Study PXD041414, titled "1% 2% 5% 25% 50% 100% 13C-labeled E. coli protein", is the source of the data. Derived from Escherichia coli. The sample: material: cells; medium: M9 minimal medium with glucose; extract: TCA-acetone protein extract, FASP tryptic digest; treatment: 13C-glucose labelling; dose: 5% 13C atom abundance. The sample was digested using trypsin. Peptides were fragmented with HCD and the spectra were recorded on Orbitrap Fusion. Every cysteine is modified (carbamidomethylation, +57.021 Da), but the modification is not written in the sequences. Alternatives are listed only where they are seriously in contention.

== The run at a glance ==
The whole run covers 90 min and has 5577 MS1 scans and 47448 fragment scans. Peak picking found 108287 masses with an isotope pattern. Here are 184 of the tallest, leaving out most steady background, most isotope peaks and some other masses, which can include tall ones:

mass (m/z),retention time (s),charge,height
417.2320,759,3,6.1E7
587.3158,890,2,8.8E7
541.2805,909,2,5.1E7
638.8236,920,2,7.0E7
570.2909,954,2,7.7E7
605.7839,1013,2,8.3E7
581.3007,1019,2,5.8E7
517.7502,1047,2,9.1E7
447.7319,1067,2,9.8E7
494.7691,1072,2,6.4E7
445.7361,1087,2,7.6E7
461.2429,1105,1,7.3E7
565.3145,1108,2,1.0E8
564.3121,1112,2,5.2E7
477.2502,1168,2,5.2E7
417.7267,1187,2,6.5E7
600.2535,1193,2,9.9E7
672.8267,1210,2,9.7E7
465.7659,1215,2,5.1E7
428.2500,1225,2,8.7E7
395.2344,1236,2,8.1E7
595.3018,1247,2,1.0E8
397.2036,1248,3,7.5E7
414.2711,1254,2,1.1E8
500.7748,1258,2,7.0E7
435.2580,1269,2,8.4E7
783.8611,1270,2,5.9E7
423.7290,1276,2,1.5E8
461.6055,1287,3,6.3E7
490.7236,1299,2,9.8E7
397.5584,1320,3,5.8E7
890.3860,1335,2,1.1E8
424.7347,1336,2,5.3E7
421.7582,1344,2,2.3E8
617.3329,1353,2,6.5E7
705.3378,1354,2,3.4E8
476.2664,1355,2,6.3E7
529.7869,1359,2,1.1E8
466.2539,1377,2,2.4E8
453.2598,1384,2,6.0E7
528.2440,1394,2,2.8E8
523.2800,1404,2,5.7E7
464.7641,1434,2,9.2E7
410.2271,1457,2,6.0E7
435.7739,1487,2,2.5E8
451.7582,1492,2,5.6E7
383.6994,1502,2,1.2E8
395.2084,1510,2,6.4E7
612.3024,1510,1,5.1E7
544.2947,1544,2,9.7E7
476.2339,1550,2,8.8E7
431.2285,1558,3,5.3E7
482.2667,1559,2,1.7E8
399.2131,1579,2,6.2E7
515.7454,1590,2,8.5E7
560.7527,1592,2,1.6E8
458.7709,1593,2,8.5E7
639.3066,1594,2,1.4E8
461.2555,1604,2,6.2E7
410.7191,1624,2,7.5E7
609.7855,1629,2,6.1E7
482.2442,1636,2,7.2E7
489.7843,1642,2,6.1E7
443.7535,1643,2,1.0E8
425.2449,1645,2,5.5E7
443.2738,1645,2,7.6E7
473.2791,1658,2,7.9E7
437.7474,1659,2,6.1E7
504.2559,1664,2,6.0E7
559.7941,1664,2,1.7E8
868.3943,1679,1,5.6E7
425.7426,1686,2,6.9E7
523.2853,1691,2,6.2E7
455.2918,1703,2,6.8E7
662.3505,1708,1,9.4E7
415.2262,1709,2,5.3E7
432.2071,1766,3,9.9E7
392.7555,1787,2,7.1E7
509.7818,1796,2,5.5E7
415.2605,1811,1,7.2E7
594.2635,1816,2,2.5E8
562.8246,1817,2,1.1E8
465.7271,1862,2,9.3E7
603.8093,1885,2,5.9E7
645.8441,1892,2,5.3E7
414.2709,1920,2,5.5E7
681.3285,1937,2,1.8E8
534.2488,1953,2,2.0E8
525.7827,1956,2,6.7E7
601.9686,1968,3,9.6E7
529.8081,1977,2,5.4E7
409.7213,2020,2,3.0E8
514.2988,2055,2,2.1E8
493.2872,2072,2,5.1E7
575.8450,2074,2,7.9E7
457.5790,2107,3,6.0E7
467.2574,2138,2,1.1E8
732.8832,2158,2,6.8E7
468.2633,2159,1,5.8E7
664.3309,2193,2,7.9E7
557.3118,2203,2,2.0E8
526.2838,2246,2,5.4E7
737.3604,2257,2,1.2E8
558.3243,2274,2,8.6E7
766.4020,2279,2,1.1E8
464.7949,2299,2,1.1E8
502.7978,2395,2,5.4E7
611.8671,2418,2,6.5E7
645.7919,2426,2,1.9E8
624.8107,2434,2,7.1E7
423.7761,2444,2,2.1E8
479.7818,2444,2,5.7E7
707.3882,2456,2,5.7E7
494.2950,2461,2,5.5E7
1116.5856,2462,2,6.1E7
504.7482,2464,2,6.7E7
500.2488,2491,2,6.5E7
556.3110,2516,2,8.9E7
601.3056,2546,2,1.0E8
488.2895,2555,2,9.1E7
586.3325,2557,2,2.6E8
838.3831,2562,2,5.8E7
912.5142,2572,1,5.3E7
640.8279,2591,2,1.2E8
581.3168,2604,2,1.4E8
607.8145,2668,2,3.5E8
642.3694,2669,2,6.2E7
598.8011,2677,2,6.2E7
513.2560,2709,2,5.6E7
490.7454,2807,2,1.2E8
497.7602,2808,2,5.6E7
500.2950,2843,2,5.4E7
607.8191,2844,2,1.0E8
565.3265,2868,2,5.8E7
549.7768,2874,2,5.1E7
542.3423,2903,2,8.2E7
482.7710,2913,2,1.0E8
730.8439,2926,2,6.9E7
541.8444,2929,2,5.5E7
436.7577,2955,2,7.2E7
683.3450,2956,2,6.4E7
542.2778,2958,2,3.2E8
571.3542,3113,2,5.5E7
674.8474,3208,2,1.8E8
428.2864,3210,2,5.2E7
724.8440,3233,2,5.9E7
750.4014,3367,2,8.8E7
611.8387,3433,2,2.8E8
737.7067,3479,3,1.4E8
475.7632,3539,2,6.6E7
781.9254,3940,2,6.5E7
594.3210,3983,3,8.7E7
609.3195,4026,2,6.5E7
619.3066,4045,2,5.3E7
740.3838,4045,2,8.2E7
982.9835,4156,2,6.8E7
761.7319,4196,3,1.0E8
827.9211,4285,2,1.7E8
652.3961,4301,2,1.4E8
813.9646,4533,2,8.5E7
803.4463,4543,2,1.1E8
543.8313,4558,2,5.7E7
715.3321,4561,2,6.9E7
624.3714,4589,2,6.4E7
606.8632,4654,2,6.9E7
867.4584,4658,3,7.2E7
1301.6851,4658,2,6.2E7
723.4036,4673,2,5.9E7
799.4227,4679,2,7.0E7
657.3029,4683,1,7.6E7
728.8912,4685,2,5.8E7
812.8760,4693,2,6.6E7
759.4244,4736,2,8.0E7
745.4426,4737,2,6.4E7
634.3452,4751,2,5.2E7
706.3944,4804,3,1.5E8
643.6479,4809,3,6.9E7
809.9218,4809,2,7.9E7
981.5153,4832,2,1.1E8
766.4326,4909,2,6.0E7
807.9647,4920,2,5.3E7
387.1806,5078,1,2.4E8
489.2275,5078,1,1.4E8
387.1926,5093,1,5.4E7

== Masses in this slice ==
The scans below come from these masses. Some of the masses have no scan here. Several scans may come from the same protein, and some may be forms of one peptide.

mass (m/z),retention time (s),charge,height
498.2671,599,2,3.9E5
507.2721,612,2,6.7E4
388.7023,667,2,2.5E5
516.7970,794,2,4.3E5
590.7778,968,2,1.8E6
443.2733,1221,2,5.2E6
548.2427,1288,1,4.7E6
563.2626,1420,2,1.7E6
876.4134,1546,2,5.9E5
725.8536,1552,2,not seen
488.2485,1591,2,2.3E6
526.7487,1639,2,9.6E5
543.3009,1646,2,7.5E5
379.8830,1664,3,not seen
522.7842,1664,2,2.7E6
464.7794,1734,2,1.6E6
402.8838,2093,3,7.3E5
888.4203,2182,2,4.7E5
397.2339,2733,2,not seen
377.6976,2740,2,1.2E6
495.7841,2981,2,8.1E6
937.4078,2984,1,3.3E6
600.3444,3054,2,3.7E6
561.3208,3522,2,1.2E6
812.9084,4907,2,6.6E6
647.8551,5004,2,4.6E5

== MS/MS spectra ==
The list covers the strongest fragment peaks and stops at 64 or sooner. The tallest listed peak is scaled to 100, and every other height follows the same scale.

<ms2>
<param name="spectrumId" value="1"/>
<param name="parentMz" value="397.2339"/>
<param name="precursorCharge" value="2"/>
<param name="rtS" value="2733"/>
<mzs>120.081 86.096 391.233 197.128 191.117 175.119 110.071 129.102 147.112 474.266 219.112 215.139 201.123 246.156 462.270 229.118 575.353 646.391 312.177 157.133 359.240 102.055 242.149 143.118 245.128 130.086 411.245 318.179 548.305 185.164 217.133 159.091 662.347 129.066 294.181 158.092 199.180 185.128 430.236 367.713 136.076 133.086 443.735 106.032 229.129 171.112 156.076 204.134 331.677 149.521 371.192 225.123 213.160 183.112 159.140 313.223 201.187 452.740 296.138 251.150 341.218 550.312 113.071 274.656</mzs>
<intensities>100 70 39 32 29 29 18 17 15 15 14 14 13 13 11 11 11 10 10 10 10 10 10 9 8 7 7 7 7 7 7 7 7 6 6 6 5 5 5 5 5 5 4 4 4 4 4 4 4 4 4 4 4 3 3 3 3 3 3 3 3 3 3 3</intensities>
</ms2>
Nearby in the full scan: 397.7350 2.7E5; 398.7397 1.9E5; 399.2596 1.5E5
Peptide matches: {"FALAPFK": "99%"}
Fragment assignments:
147.112 → y1
294.181 → y2
391.233 → y3
462.270 → y4
575.353 → y5
646.391 → y6
219.112 → b2
129.102 → y1-H2O
130.086 → y1-NH3
191.117 → a2
157.133 → internal-AL-CO
185.128 → internal-AL
217.133 → internal-PF-CO
245.128 → internal-PF
86.096 → L/I immonium
120.081 → F immonium

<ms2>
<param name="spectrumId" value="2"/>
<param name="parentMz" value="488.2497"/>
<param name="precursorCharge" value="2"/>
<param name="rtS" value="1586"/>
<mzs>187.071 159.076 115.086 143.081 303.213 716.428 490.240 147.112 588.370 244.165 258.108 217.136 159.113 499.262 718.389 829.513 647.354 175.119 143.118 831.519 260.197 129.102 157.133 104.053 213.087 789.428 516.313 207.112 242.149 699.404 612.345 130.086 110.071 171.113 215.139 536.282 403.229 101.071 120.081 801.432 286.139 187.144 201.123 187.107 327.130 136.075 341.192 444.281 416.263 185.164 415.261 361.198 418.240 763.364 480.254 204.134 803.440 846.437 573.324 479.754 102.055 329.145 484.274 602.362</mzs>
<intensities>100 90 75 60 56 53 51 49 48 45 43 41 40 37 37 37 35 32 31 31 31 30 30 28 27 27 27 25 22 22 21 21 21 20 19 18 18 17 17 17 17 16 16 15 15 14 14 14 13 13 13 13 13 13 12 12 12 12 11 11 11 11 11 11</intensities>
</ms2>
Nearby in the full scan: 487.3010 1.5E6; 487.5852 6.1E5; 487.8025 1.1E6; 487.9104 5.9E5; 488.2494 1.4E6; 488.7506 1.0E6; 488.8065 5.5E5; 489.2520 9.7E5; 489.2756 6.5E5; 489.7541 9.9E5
Peptide matches: {"DAAAMINAAK": "99%"}
Fragment assignments:
147.112 → y1
403.229 → y4
516.313 → y5
647.354 → y6
718.389 → y7
789.428 → y8
187.071 → b2
258.108 → b3
329.145 → b4
129.102 → y1-H2O
130.086 → y1-NH3
201.123 → y2-NH3
159.076 → a2
104.053 → M immonium

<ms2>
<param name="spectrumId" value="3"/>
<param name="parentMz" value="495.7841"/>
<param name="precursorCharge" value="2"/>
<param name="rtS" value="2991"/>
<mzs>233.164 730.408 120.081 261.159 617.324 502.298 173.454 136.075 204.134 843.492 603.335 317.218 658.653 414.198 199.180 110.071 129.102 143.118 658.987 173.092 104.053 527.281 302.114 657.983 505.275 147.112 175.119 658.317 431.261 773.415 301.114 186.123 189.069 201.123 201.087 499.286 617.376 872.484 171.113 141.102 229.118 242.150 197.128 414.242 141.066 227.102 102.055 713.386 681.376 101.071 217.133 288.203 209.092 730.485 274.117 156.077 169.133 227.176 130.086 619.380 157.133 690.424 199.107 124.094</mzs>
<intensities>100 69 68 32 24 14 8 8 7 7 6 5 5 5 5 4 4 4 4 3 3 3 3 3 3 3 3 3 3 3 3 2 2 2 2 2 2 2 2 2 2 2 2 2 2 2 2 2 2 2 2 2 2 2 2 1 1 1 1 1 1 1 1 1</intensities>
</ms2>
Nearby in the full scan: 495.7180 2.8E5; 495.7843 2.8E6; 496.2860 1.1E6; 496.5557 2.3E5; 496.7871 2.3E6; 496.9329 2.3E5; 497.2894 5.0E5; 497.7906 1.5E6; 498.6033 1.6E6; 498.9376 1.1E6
Peptide matches: {"FLLDANLGK": "99%"}
Fragment assignments:
147.112 → y1
204.134 → y2
317.218 → y3
431.261 → y4
502.298 → y5
617.324 → y6
730.408 → y7
843.492 → y8
261.159 → b2
129.102 → y1-H2O
130.086 → y1-NH3
186.123 → y2-H2O
713.386 → y7-NH3
233.164 → a2
143.118 → internal-LG-CO
171.113 → internal-LG
199.180 → internal-LL-CO
201.123 → internal-LD-CO
227.176 → internal-LL
229.118 → internal-LD
301.114 → internal-DAN
414.198 → internal-LDAN
120.081 → F immonium

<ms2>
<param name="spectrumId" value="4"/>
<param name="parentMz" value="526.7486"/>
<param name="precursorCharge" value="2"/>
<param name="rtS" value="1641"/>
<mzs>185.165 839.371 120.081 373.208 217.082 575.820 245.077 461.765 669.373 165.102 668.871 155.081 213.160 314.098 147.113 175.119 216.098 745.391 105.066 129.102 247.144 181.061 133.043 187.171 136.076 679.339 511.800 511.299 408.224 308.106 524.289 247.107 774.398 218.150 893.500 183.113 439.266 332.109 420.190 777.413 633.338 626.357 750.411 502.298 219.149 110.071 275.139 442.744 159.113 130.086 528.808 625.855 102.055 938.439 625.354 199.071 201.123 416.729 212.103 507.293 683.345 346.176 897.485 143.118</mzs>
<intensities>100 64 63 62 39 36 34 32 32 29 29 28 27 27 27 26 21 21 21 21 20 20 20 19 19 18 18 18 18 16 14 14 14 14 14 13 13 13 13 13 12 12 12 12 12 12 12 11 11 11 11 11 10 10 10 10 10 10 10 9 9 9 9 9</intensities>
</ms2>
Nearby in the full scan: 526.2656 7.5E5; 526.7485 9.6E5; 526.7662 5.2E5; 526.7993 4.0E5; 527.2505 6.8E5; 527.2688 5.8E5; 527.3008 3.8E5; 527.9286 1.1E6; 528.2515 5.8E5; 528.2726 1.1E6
Peptide matches: no reliable match

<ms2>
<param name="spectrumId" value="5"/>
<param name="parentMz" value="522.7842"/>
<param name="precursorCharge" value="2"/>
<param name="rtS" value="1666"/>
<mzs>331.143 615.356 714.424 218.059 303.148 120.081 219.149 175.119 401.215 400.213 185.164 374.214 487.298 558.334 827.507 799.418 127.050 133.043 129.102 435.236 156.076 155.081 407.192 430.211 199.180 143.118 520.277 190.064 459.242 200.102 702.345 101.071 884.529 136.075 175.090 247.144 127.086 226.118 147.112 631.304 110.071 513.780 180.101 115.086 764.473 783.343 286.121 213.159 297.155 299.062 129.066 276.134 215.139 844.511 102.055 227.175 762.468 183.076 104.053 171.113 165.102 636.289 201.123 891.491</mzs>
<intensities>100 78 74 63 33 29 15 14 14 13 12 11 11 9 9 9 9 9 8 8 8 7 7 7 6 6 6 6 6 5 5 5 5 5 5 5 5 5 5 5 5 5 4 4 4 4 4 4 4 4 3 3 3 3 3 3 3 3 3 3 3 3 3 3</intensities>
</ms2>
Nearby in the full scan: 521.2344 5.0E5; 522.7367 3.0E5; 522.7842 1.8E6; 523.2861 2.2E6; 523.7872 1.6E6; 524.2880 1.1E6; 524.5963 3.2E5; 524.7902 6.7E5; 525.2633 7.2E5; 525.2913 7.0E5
Peptide matches: {"CGIVGAIAQR": "99%"}
Fragment assignments:
175.119 → y1
374.214 → y3
487.298 → y4
558.334 → y5
615.356 → y6
714.424 → y7
827.507 → y8
884.529 → y9
218.059 → b2
331.143 → b3
430.211 → b4
133.043 → a1
190.064 → a2
303.148 → a3
513.780 → prec-H2O^2+
129.066 → internal-GA
143.118 → internal-GI-CO
171.113 → internal-GI
185.164 → internal-IV-CO
200.102 → internal-AQ
213.159 → internal-IV
101.071 → Q immonium

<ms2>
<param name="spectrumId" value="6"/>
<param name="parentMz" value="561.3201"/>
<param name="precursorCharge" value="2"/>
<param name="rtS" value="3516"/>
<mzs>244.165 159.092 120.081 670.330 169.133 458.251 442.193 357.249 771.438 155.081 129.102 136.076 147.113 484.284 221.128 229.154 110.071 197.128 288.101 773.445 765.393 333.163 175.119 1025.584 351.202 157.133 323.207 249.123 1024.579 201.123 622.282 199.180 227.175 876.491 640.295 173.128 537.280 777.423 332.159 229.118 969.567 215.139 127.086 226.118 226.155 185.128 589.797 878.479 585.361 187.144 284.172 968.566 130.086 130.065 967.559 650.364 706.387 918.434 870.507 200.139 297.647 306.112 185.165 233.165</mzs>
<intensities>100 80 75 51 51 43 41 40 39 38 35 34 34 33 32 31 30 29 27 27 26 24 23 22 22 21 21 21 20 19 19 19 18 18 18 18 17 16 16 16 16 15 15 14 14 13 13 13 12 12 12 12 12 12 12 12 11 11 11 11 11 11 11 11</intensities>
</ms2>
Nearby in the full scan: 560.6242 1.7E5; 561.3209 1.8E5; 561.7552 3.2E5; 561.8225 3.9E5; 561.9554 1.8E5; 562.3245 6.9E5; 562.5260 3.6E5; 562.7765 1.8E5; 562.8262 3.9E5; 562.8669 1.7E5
Peptide matches: {"PGPVWIDIPK": "99%"}
Fragment assignments:
147.113 → y1
244.165 → y2
357.249 → y3
585.361 → y5
771.438 → y6
870.507 → y7
967.559 → y8
484.284 → y8^2+
1024.579 → y9
155.081 → b2
351.202 → b4
537.280 → b5
650.364 → b6
765.393 → b7
878.479 → b8
129.102 → y1-H2O
130.086 → y1-NH3
226.155 → y2-H2O
127.086 → a2
323.207 → a4
159.092 → W immonium
968.566 → y8 iso1
1025.584 → y9 iso1

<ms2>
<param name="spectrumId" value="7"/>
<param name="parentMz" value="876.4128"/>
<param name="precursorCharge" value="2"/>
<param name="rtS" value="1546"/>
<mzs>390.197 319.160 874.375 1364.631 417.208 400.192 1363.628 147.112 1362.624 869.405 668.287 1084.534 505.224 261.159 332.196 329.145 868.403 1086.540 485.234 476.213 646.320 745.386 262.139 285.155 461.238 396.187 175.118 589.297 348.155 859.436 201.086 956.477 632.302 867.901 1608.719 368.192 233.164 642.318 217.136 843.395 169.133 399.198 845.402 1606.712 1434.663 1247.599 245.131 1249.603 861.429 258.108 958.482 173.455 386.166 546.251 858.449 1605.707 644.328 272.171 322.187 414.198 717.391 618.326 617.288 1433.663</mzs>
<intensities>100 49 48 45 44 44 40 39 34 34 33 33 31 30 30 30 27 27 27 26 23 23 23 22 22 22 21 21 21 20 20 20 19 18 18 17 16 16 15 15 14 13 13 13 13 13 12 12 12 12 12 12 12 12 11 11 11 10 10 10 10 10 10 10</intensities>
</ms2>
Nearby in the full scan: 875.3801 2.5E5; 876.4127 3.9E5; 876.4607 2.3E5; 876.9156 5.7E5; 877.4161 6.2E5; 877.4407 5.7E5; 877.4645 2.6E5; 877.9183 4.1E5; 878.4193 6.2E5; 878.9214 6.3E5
Peptide matches: {"RQDIESNLQYDAGDK": "99%"}
Fragment assignments:
147.112 → y1
262.139 → y2
319.160 → y3
390.197 → y4
505.224 → y5
668.287 → y6
400.192 → b3
642.318 → b5
843.395 → b7
956.477 → b8
1084.534 → b9
1247.599 → b10
1362.624 → b11
1433.663 → b12
1605.707 → b14
867.901 → prec-NH3^2+
868.403 → prec-NH3^2+ iso1
1363.628 → b11 iso1
1364.631 → b11 iso2
1434.663 → b12 iso1
1606.712 → b14 iso1

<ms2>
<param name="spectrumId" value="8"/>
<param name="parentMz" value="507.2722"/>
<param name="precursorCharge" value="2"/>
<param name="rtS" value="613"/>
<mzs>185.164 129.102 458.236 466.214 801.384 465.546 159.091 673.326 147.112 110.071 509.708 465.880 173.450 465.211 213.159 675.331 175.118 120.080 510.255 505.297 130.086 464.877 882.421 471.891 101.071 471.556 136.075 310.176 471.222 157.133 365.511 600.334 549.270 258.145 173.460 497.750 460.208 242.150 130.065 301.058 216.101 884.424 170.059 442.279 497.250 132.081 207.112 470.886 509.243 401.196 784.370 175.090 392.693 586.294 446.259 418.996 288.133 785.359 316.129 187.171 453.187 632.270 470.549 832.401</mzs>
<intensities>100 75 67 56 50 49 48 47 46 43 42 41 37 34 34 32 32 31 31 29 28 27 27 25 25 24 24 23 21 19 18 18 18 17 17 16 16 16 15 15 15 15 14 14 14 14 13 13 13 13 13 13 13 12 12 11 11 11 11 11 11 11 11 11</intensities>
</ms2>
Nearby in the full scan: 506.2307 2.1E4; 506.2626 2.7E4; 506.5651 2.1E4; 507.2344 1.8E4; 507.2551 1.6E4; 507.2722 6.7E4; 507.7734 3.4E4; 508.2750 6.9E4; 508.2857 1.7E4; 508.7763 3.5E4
Peptide matches: {"VLQSQPGER": "99%"}
Fragment assignments:
175.118 → y1
458.236 → y4
586.294 → y5
673.326 → y6
801.384 → y7
401.196 → y7^2+
213.159 → b2
185.164 → a2
101.071 → Q immonium

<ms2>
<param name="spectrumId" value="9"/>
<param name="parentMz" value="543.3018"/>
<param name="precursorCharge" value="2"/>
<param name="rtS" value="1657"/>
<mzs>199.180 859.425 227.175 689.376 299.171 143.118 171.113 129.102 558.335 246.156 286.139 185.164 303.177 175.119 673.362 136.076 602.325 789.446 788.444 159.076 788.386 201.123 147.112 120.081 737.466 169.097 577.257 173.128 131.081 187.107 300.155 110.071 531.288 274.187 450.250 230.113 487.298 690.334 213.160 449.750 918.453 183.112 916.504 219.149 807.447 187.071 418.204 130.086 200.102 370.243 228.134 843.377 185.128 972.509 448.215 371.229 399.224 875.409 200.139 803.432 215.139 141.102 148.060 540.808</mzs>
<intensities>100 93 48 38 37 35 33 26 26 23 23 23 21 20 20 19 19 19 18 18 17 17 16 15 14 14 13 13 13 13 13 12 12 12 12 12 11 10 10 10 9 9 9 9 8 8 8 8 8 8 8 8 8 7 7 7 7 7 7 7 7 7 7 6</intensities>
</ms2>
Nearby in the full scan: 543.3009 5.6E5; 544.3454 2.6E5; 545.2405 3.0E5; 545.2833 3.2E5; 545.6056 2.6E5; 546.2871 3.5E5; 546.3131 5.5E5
Peptide matches: {"IIADAAIDAGR": "99%"}
Fragment assignments:
175.119 → y1
303.177 → y3
418.204 → y4
531.288 → y5
602.325 → y6
673.362 → y7
788.386 → y8
859.425 → y9
972.509 → y10
227.175 → b2
199.180 → a2
300.155 → internal-IAD
Likely co-fragmented peptide: VAQVMAAIQR (2+, m/z 543.81): b2 171.113, b3 299.171, y4 487.298, y5 558.335, y6 689.376, y7 788.444, y8 916.504

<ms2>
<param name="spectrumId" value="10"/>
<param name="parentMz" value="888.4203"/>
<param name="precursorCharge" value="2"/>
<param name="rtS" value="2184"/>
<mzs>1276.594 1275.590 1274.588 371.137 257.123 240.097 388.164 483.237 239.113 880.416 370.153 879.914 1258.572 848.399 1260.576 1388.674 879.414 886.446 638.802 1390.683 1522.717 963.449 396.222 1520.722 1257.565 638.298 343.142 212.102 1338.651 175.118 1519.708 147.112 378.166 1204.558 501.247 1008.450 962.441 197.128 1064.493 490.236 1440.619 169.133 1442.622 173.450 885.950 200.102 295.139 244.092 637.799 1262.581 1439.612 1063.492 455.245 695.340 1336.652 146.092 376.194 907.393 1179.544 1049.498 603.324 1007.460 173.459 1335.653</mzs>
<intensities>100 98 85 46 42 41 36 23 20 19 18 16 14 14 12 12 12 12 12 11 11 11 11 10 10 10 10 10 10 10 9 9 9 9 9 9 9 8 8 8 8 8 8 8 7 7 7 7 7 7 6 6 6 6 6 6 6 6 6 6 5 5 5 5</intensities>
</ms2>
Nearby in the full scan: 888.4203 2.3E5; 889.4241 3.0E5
Peptide matches: {"QQMLPNTNGGMLNSNR isolated at M+1": "99%"}
Fragment assignments:
175.118 → y1
376.194 → y3
490.236 → y4
603.324 → y5
848.399 → y8
962.441 → y9
1063.492 → y10
1274.588 → y12
637.799 → y12^2+
257.123 → b2
388.164 → b3
501.247 → b4
1257.565 → y12-NH3
239.113 → b2-H2O
240.097 → b2-NH3
370.153 → b3-H2O
371.137 → b3-NH3
483.237 → b4-H2O
212.102 → internal-PN
638.298 → y12^2+ iso1
638.802 → y12^2+ iso2
963.449 → y9 iso1
1064.493 → y10 iso1
1258.572 → y12-NH3 iso1
1275.590 → y12 iso1
1276.594 → y12 iso2

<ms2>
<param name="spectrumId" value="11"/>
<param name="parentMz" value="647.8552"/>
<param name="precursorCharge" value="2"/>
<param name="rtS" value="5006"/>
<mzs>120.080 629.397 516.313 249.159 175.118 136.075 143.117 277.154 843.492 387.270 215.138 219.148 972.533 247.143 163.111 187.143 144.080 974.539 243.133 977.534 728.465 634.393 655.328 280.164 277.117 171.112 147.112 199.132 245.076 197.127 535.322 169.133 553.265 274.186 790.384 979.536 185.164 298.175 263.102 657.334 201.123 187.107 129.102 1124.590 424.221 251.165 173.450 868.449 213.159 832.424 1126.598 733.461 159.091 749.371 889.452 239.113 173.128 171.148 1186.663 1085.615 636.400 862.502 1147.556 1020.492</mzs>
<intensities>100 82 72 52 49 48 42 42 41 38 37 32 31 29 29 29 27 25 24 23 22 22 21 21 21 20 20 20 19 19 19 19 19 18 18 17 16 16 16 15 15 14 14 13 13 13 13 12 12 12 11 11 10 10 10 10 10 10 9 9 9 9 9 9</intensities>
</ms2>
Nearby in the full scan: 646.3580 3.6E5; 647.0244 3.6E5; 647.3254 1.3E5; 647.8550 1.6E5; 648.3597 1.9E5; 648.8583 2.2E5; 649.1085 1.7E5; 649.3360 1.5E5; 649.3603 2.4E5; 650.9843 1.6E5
Peptide matches: {"GLFDEVVGAFLK": "99%"}
Fragment assignments:
147.112 → y1
535.322 → y5
634.393 → y6
733.461 → y7
862.502 → y8
977.534 → y9
1124.590 → y10
171.112 → b2
129.102 → y1-H2O
143.117 → a2
120.080 → F immonium

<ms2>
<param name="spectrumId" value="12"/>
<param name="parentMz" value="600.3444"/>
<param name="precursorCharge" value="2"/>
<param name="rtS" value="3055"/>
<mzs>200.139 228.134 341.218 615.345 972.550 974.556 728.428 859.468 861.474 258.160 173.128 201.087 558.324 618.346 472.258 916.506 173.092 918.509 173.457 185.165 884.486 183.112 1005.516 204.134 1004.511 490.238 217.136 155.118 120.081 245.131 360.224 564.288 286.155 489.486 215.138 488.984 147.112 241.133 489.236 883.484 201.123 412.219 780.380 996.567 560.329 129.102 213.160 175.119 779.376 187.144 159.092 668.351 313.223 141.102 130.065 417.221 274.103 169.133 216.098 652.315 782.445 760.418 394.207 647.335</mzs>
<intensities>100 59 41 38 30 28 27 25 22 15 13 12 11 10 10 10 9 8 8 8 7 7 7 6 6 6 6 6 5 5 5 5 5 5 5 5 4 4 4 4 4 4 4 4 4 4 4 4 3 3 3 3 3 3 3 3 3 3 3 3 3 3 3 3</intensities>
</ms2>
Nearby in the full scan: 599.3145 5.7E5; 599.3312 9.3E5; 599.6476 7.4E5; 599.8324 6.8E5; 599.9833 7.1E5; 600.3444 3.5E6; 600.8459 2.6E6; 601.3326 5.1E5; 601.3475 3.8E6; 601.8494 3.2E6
Peptide matches: {"NILMIGPTGVGK": "99%"}
Fragment assignments:
147.112 → y1
204.134 → y2
360.224 → y4
558.324 → y6
615.345 → y7
728.428 → y8
859.468 → y9
972.550 → y10
228.134 → b2
341.218 → b3
472.258 → b4
129.102 → y1-H2O
200.139 → a2
313.223 → a3
217.136 → internal-LM-CO
245.131 → internal-LM
412.219 → internal-PTGVG

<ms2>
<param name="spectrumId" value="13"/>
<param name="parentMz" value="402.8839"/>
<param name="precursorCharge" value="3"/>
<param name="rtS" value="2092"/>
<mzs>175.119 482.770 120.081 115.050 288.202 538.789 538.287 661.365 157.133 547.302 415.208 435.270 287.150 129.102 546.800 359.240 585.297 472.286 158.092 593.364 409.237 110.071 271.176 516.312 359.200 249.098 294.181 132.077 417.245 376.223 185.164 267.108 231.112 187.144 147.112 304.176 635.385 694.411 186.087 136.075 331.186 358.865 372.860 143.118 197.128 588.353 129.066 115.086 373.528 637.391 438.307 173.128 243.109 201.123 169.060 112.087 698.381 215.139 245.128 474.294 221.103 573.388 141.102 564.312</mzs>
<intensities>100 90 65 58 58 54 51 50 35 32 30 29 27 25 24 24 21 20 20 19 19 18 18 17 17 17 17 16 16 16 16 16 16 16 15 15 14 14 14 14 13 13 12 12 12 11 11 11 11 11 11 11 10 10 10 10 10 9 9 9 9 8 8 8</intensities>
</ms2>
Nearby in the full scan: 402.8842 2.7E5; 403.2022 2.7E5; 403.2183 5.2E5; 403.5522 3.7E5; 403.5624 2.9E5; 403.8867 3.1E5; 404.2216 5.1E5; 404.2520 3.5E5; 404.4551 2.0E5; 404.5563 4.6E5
Peptide matches: {"GGQFRPEFLR": "99%"}
Fragment assignments:
175.119 → y1
288.202 → y2
435.270 → y3
564.312 → y4
661.365 → y5
331.186 → y5^2+
409.237 → y6^2+
482.770 → y7^2+
546.800 → y8^2+
115.050 → b2
243.109 → b3
158.092 → y1-NH3
271.176 → y2-NH3
538.287 → y8-NH3^2+
186.087 → internal-GQ
304.176 → internal-FR
112.087 → R-NH3 immonium
120.081 → F immonium
538.789 → y8-NH3^2+ iso1
547.302 → y8^2+ iso1

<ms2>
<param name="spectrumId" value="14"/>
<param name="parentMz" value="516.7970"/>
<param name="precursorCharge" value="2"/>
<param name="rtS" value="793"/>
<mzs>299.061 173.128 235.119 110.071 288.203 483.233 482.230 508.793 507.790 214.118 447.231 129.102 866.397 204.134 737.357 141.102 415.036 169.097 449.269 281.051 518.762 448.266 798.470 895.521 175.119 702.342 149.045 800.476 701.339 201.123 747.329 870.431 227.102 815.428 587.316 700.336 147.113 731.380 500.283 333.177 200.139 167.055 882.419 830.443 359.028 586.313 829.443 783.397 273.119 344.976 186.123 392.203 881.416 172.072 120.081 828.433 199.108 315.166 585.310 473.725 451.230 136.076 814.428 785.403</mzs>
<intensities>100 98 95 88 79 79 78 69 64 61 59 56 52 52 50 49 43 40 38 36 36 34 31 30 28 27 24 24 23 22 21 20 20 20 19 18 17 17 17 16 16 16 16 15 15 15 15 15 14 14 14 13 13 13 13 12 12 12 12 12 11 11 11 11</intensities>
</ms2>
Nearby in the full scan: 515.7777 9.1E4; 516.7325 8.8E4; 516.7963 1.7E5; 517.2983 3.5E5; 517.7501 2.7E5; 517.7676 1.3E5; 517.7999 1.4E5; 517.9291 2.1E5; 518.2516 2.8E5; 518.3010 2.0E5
Peptide matches: {"HPGPLVVEGK": "99%"}
Fragment assignments:
147.113 → y1
204.134 → y2
333.177 → y3
798.470 → y8
895.521 → y9
448.266 → y9^2+
235.119 → b2
129.102 → y1-H2O
186.123 → y2-H2O
315.166 → y3-H2O
507.790 → prec-H2O^2+
110.071 → H immonium

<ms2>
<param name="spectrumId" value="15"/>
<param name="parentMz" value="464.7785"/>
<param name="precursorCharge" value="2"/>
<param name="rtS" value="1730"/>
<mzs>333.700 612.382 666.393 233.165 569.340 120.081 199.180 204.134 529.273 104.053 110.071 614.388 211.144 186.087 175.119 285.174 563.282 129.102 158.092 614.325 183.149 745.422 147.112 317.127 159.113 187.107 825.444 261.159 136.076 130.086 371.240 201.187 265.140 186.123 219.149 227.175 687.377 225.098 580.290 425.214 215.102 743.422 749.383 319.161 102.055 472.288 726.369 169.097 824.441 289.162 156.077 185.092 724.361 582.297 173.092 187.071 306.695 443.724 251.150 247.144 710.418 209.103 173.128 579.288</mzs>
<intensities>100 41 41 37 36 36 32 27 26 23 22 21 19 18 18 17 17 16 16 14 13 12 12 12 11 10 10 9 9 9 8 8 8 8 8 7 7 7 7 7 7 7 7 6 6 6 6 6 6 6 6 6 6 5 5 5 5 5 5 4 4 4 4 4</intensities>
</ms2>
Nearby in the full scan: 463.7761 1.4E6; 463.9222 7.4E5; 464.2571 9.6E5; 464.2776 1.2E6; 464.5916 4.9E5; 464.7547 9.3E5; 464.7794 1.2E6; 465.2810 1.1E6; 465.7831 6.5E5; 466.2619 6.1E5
Peptide matches: no confident match

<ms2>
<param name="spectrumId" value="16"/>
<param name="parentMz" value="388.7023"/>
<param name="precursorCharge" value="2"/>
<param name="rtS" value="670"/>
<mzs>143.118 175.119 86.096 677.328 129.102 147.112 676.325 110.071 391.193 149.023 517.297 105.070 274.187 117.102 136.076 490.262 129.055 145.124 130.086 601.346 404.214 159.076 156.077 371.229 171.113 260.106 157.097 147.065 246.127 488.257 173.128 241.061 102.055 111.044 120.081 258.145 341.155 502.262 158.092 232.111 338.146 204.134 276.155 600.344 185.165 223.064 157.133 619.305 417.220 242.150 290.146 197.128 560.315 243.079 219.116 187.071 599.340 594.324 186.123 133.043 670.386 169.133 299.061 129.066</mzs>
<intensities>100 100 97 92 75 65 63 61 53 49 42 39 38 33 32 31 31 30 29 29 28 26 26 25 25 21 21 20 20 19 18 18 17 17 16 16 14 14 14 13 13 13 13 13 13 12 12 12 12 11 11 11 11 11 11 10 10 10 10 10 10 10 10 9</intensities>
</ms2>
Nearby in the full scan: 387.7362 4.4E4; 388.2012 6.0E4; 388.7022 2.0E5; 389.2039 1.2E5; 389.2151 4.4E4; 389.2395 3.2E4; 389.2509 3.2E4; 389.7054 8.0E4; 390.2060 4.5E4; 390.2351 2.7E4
Peptide matches: {"VCLGAEK": "99%"}
Fragment assignments:
147.112 → y1
276.155 → y2
404.214 → y4
517.297 → y5
677.328 → y6
260.106 → b2
129.102 → y1-H2O
130.086 → y1-NH3
258.145 → y2-H2O
232.111 → a2
242.150 → internal-LGA
86.096 → L/I immonium
102.055 → E immonium
133.043 → C(cam) immonium

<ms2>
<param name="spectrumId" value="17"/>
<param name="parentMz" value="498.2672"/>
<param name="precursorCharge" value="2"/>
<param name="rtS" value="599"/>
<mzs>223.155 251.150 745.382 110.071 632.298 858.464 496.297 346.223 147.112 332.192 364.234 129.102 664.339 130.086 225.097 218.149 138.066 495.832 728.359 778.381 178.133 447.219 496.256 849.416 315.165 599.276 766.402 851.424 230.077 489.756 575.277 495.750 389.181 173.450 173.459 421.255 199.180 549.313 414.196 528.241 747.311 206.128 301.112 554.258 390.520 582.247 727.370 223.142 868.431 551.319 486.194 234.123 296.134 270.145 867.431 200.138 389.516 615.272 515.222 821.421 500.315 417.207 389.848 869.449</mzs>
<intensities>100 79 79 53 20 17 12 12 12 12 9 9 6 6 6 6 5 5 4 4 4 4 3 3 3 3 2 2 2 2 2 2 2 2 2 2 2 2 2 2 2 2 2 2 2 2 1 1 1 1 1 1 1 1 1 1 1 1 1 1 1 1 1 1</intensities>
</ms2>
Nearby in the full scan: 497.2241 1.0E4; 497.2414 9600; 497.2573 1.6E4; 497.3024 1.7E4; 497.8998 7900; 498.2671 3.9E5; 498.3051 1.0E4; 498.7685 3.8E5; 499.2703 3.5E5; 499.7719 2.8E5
Peptide matches: {"HIIGQDNAK": "99%"}
Fragment assignments:
147.112 → y1
218.149 → y2
332.192 → y3
447.219 → y4
575.277 → y5
632.298 → y6
745.382 → y7
858.464 → y8
251.150 → b2
364.234 → b3
421.255 → b4
549.313 → b5
664.339 → b6
778.381 → b7
849.416 → b8
129.102 → y1-H2O
130.086 → y1-NH3
200.138 → y2-H2O
315.165 → y3-NH3
615.272 → y6-NH3
727.370 → y7-H2O
728.359 → y7-NH3
346.223 → b3-H2O
223.155 → a2
821.421 → a8
489.756 → prec-NH3^2+
230.077 → internal-DN
301.112 → internal-GQD
414.196 → internal-IGQD
110.071 → H immonium

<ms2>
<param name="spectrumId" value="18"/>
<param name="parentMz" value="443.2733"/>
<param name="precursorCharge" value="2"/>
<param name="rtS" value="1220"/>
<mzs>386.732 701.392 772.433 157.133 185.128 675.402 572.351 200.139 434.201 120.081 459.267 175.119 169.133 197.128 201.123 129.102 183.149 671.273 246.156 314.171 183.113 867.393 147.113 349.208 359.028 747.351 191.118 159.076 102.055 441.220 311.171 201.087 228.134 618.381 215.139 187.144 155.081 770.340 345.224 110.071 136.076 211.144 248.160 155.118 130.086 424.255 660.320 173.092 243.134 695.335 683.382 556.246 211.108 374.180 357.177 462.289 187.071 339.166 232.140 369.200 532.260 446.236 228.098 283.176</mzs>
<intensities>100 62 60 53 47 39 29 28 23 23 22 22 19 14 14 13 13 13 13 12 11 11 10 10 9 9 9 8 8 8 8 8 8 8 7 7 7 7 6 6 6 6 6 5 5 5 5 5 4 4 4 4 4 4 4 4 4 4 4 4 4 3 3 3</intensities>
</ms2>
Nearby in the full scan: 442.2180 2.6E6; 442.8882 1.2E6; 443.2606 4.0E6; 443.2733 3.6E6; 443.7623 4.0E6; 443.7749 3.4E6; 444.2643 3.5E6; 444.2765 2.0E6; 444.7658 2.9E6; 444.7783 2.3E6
Peptide matches: {"LPGGVITTK": "99%"}
Fragment assignments:
147.113 → y1
248.160 → y2
349.208 → y3
462.289 → y4
618.381 → y6
675.402 → y7
386.732 → y8^2+
211.144 → b2
424.255 → b5
129.102 → y1-H2O
130.086 → y1-NH3
183.149 → a2
311.171 → internal-PGGV
Likely co-fragmented peptide: SGTIAFSGAYHGR (3+, m/z 441.88): y1 175.119, y2 232.140, y3 369.200, y4 532.260, y6 660.320, y7 747.351

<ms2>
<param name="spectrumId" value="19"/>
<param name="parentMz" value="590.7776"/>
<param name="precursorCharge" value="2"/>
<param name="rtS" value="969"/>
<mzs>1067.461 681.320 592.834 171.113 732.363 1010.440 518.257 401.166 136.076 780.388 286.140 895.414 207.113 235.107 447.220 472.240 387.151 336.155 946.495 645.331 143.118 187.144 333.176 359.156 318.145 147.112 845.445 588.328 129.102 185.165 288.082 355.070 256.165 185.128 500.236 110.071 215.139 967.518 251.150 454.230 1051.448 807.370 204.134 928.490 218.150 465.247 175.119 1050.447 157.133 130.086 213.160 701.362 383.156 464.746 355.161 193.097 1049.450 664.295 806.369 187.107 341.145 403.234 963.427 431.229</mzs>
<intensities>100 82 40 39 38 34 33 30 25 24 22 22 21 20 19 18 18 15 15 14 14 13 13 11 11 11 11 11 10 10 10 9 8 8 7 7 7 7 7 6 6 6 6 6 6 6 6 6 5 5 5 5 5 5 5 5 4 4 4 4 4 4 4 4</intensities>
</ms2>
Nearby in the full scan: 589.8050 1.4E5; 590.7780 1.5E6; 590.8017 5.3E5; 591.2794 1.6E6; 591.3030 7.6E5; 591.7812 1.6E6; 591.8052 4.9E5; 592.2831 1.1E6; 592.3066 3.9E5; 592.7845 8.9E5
Peptide matches: {"IGDDVYANGEK": "99%"}
Fragment assignments:
147.112 → y1
333.176 → y3
447.220 → y4
518.257 → y5
681.320 → y6
780.388 → y7
895.414 → y8
1010.440 → y9
1067.461 → y10
171.113 → b2
286.140 → b3
401.166 → b4
500.236 → b5
129.102 → y1-H2O
130.086 → y1-NH3
664.295 → y6-NH3
1049.450 → y10-H2O
383.156 → b4-H2O
143.118 → a2
472.240 → a5
288.082 → internal-GDD
387.151 → internal-GDDV
136.076 → Y immonium
1050.447 → y10-H2O iso1
1051.448 → y10-H2O iso2
Likely co-fragmented peptide: YATLSGTNTPR (2+, m/z 590.80): y1 175.119, b2 235.107, b3 336.155, y6 645.331, y7 732.363, y8 845.445, y9 946.495

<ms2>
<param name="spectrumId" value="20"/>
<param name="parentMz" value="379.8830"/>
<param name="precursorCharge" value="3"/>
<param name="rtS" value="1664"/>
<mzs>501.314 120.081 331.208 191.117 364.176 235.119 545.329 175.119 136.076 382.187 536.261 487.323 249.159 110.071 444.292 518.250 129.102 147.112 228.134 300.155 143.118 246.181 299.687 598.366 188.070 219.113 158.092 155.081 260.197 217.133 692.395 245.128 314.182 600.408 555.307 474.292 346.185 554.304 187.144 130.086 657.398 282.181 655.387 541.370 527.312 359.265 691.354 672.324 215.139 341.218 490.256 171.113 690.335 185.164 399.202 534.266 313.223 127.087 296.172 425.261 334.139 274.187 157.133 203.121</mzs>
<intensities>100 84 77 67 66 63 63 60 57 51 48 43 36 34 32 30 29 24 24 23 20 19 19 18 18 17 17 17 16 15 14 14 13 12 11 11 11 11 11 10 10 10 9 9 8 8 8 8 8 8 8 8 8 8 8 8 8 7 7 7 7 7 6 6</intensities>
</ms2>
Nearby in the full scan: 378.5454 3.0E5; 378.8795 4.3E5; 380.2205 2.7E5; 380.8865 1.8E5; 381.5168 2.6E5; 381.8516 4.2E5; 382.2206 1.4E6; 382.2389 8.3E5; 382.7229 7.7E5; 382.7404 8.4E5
Peptide matches: no confident match
Some peaks fit a peptide that may have been co-isolated: HPFPGPGLGVR (3+, m/z 378.54): y1 175.119, b2 235.119, y2 274.187, y3 331.208, b3 382.187, y4 444.292, y5 501.314, b5 536.261, y6 598.366, y7 655.387, b7 690.335

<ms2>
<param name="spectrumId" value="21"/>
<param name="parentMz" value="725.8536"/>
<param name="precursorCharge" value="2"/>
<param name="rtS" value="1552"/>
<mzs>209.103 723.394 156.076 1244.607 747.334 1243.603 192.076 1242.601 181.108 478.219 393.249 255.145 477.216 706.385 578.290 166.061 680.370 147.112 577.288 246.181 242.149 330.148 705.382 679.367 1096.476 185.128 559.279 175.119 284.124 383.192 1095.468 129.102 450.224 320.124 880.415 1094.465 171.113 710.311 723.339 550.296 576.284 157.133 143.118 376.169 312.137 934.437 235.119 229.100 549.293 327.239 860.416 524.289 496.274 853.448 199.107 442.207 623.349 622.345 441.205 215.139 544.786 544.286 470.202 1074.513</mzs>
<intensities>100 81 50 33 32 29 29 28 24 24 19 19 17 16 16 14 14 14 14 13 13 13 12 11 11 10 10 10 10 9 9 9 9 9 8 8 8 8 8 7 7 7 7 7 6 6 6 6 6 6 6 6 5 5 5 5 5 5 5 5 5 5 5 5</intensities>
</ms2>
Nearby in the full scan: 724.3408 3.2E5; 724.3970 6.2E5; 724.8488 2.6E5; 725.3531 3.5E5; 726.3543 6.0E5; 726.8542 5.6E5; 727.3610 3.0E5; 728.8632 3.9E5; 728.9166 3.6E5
Peptide matches: {"AHPADVLPQEMDK": "90%"}
Fragment assignments:
147.112 → y1
747.334 → y6
860.416 → y7
1074.513 → y9
1242.601 → y11
209.103 → b2
129.102 → y1-H2O
181.108 → a2
284.124 → internal-PAD
383.192 → internal-PADV
496.274 → internal-PADVL
1243.603 → y11 iso1
1244.607 → y11 iso2

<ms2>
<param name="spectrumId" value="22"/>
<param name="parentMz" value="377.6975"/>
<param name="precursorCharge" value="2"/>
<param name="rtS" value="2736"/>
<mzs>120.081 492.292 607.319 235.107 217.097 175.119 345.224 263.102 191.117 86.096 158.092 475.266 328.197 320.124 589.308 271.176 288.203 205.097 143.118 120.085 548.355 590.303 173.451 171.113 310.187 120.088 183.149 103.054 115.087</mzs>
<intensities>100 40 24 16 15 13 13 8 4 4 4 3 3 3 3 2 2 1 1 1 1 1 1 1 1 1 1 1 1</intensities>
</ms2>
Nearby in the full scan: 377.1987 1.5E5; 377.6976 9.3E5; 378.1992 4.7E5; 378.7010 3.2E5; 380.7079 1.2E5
Peptide matches: none found

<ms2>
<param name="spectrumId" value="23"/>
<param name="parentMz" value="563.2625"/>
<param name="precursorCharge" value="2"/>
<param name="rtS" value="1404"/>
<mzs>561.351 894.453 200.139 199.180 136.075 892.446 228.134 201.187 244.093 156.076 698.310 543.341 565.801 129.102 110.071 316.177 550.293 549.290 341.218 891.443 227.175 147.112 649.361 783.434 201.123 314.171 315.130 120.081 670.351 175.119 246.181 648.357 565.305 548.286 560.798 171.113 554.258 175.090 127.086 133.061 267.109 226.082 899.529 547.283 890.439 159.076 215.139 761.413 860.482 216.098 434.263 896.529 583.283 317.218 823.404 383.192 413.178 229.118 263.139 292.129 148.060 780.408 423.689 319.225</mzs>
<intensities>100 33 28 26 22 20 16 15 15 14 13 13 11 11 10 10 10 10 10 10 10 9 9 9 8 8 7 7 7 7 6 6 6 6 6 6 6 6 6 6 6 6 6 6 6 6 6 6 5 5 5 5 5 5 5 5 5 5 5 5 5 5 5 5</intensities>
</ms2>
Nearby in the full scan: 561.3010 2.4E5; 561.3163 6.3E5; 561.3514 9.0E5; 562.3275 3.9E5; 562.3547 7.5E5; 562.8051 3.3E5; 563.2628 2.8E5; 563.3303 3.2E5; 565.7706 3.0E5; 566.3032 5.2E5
Peptide matches: {"QDAIDAVEQH": "90%"}
Fragment assignments:
156.076 → y1
413.178 → y3
583.283 → y5
698.310 → y6
244.093 → b2
315.130 → b3
267.109 → y2-NH3
226.082 → b2-H2O
216.098 → a2
554.258 → prec-H2O^2+
110.071 → H immonium

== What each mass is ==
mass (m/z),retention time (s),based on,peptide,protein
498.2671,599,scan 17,HIIGQDNAK,hslU
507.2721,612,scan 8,VLQSQPGER,yhhA
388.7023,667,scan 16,VCLGAEK,pykA
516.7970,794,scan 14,HPGPLVVEGK,cysI
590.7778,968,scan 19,IGDDVYANGEK,roxA
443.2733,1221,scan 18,LPGGVITTK,cysI
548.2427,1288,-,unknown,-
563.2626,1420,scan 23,QDAIDAVEQH,hslU
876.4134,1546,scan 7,RQDIESNLQYDAGDK,glmS
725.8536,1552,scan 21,AHPADVLPQEMDK,roxA
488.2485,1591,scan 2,DAAAMINAAK,ilvB
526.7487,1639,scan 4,unknown,-
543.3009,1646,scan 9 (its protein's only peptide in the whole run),IIADAAIDAGR,rlmI (rests on one peptide)
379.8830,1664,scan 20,unknown,-
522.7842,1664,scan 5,CGIVGAIAQR,glmS
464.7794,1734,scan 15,unknown,-
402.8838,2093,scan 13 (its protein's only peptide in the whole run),GGQFRPEFLR,yfcG (rests on one peptide)
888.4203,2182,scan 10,QQMLPNTNGGMLNSNR isolated at M+1,yhhA
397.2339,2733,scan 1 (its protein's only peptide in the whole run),FALAPFK,yojI (rests on one peptide)
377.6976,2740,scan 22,unknown,-
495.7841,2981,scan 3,FLLDANLGK,pykA
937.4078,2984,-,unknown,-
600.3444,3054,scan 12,NILMIGPTGVGK,hslU
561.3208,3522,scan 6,PGPVWIDIPK,ilvB
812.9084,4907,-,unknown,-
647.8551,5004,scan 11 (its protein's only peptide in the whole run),GLFDEVVGAFLK,yidB (rests on one peptide)

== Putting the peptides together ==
- Scans 2 and 6: 2 peptides of Acetolactate synthase isozyme 1 large subunit (ilvB, P08142). These scans cover residues 163-172 and 203-212 of its 562 residues.
- Scans 3 and 16: 2 peptides of Pyruvate kinase II (pykA, P21599). These scans cover residues 94-102 and 337-343 of its 480 residues.
- Scans 5 and 7: 2 peptides of Glutamine--fructose-6-phosphate aminotransferase [isomerizing] (glmS, Q8XEG2). These scans cover residues 2-11 and 232-246 of its 609 residues.
- Scans 8 and 10: 2 peptides of Uncharacterized protein YhhA (yhhA, P0ADX7). These scans cover residues 80-88 and 93-108 of its 146 residues.
- Scans 12, 17 and 23: 3 peptides of ATP-dependent protease ATPase subunit HslU (hslU, P0A6H6). These scans cover residues 16-24, 52-63 and 241-250 of its 443 residues.
- Scans 14 and 18: 2 peptides of Sulfite reductase [NADPH] hemoprotein beta-component (cysI, P17846). These scans cover residues 5-14 and 86-94 of its 570 residues.
- Scans 19 and 21: 2 peptides of Ribosomal protein uL16 3-hydroxylase (roxA, P27431). These scans cover residues 237-249 and 314-324 of its 373 residues.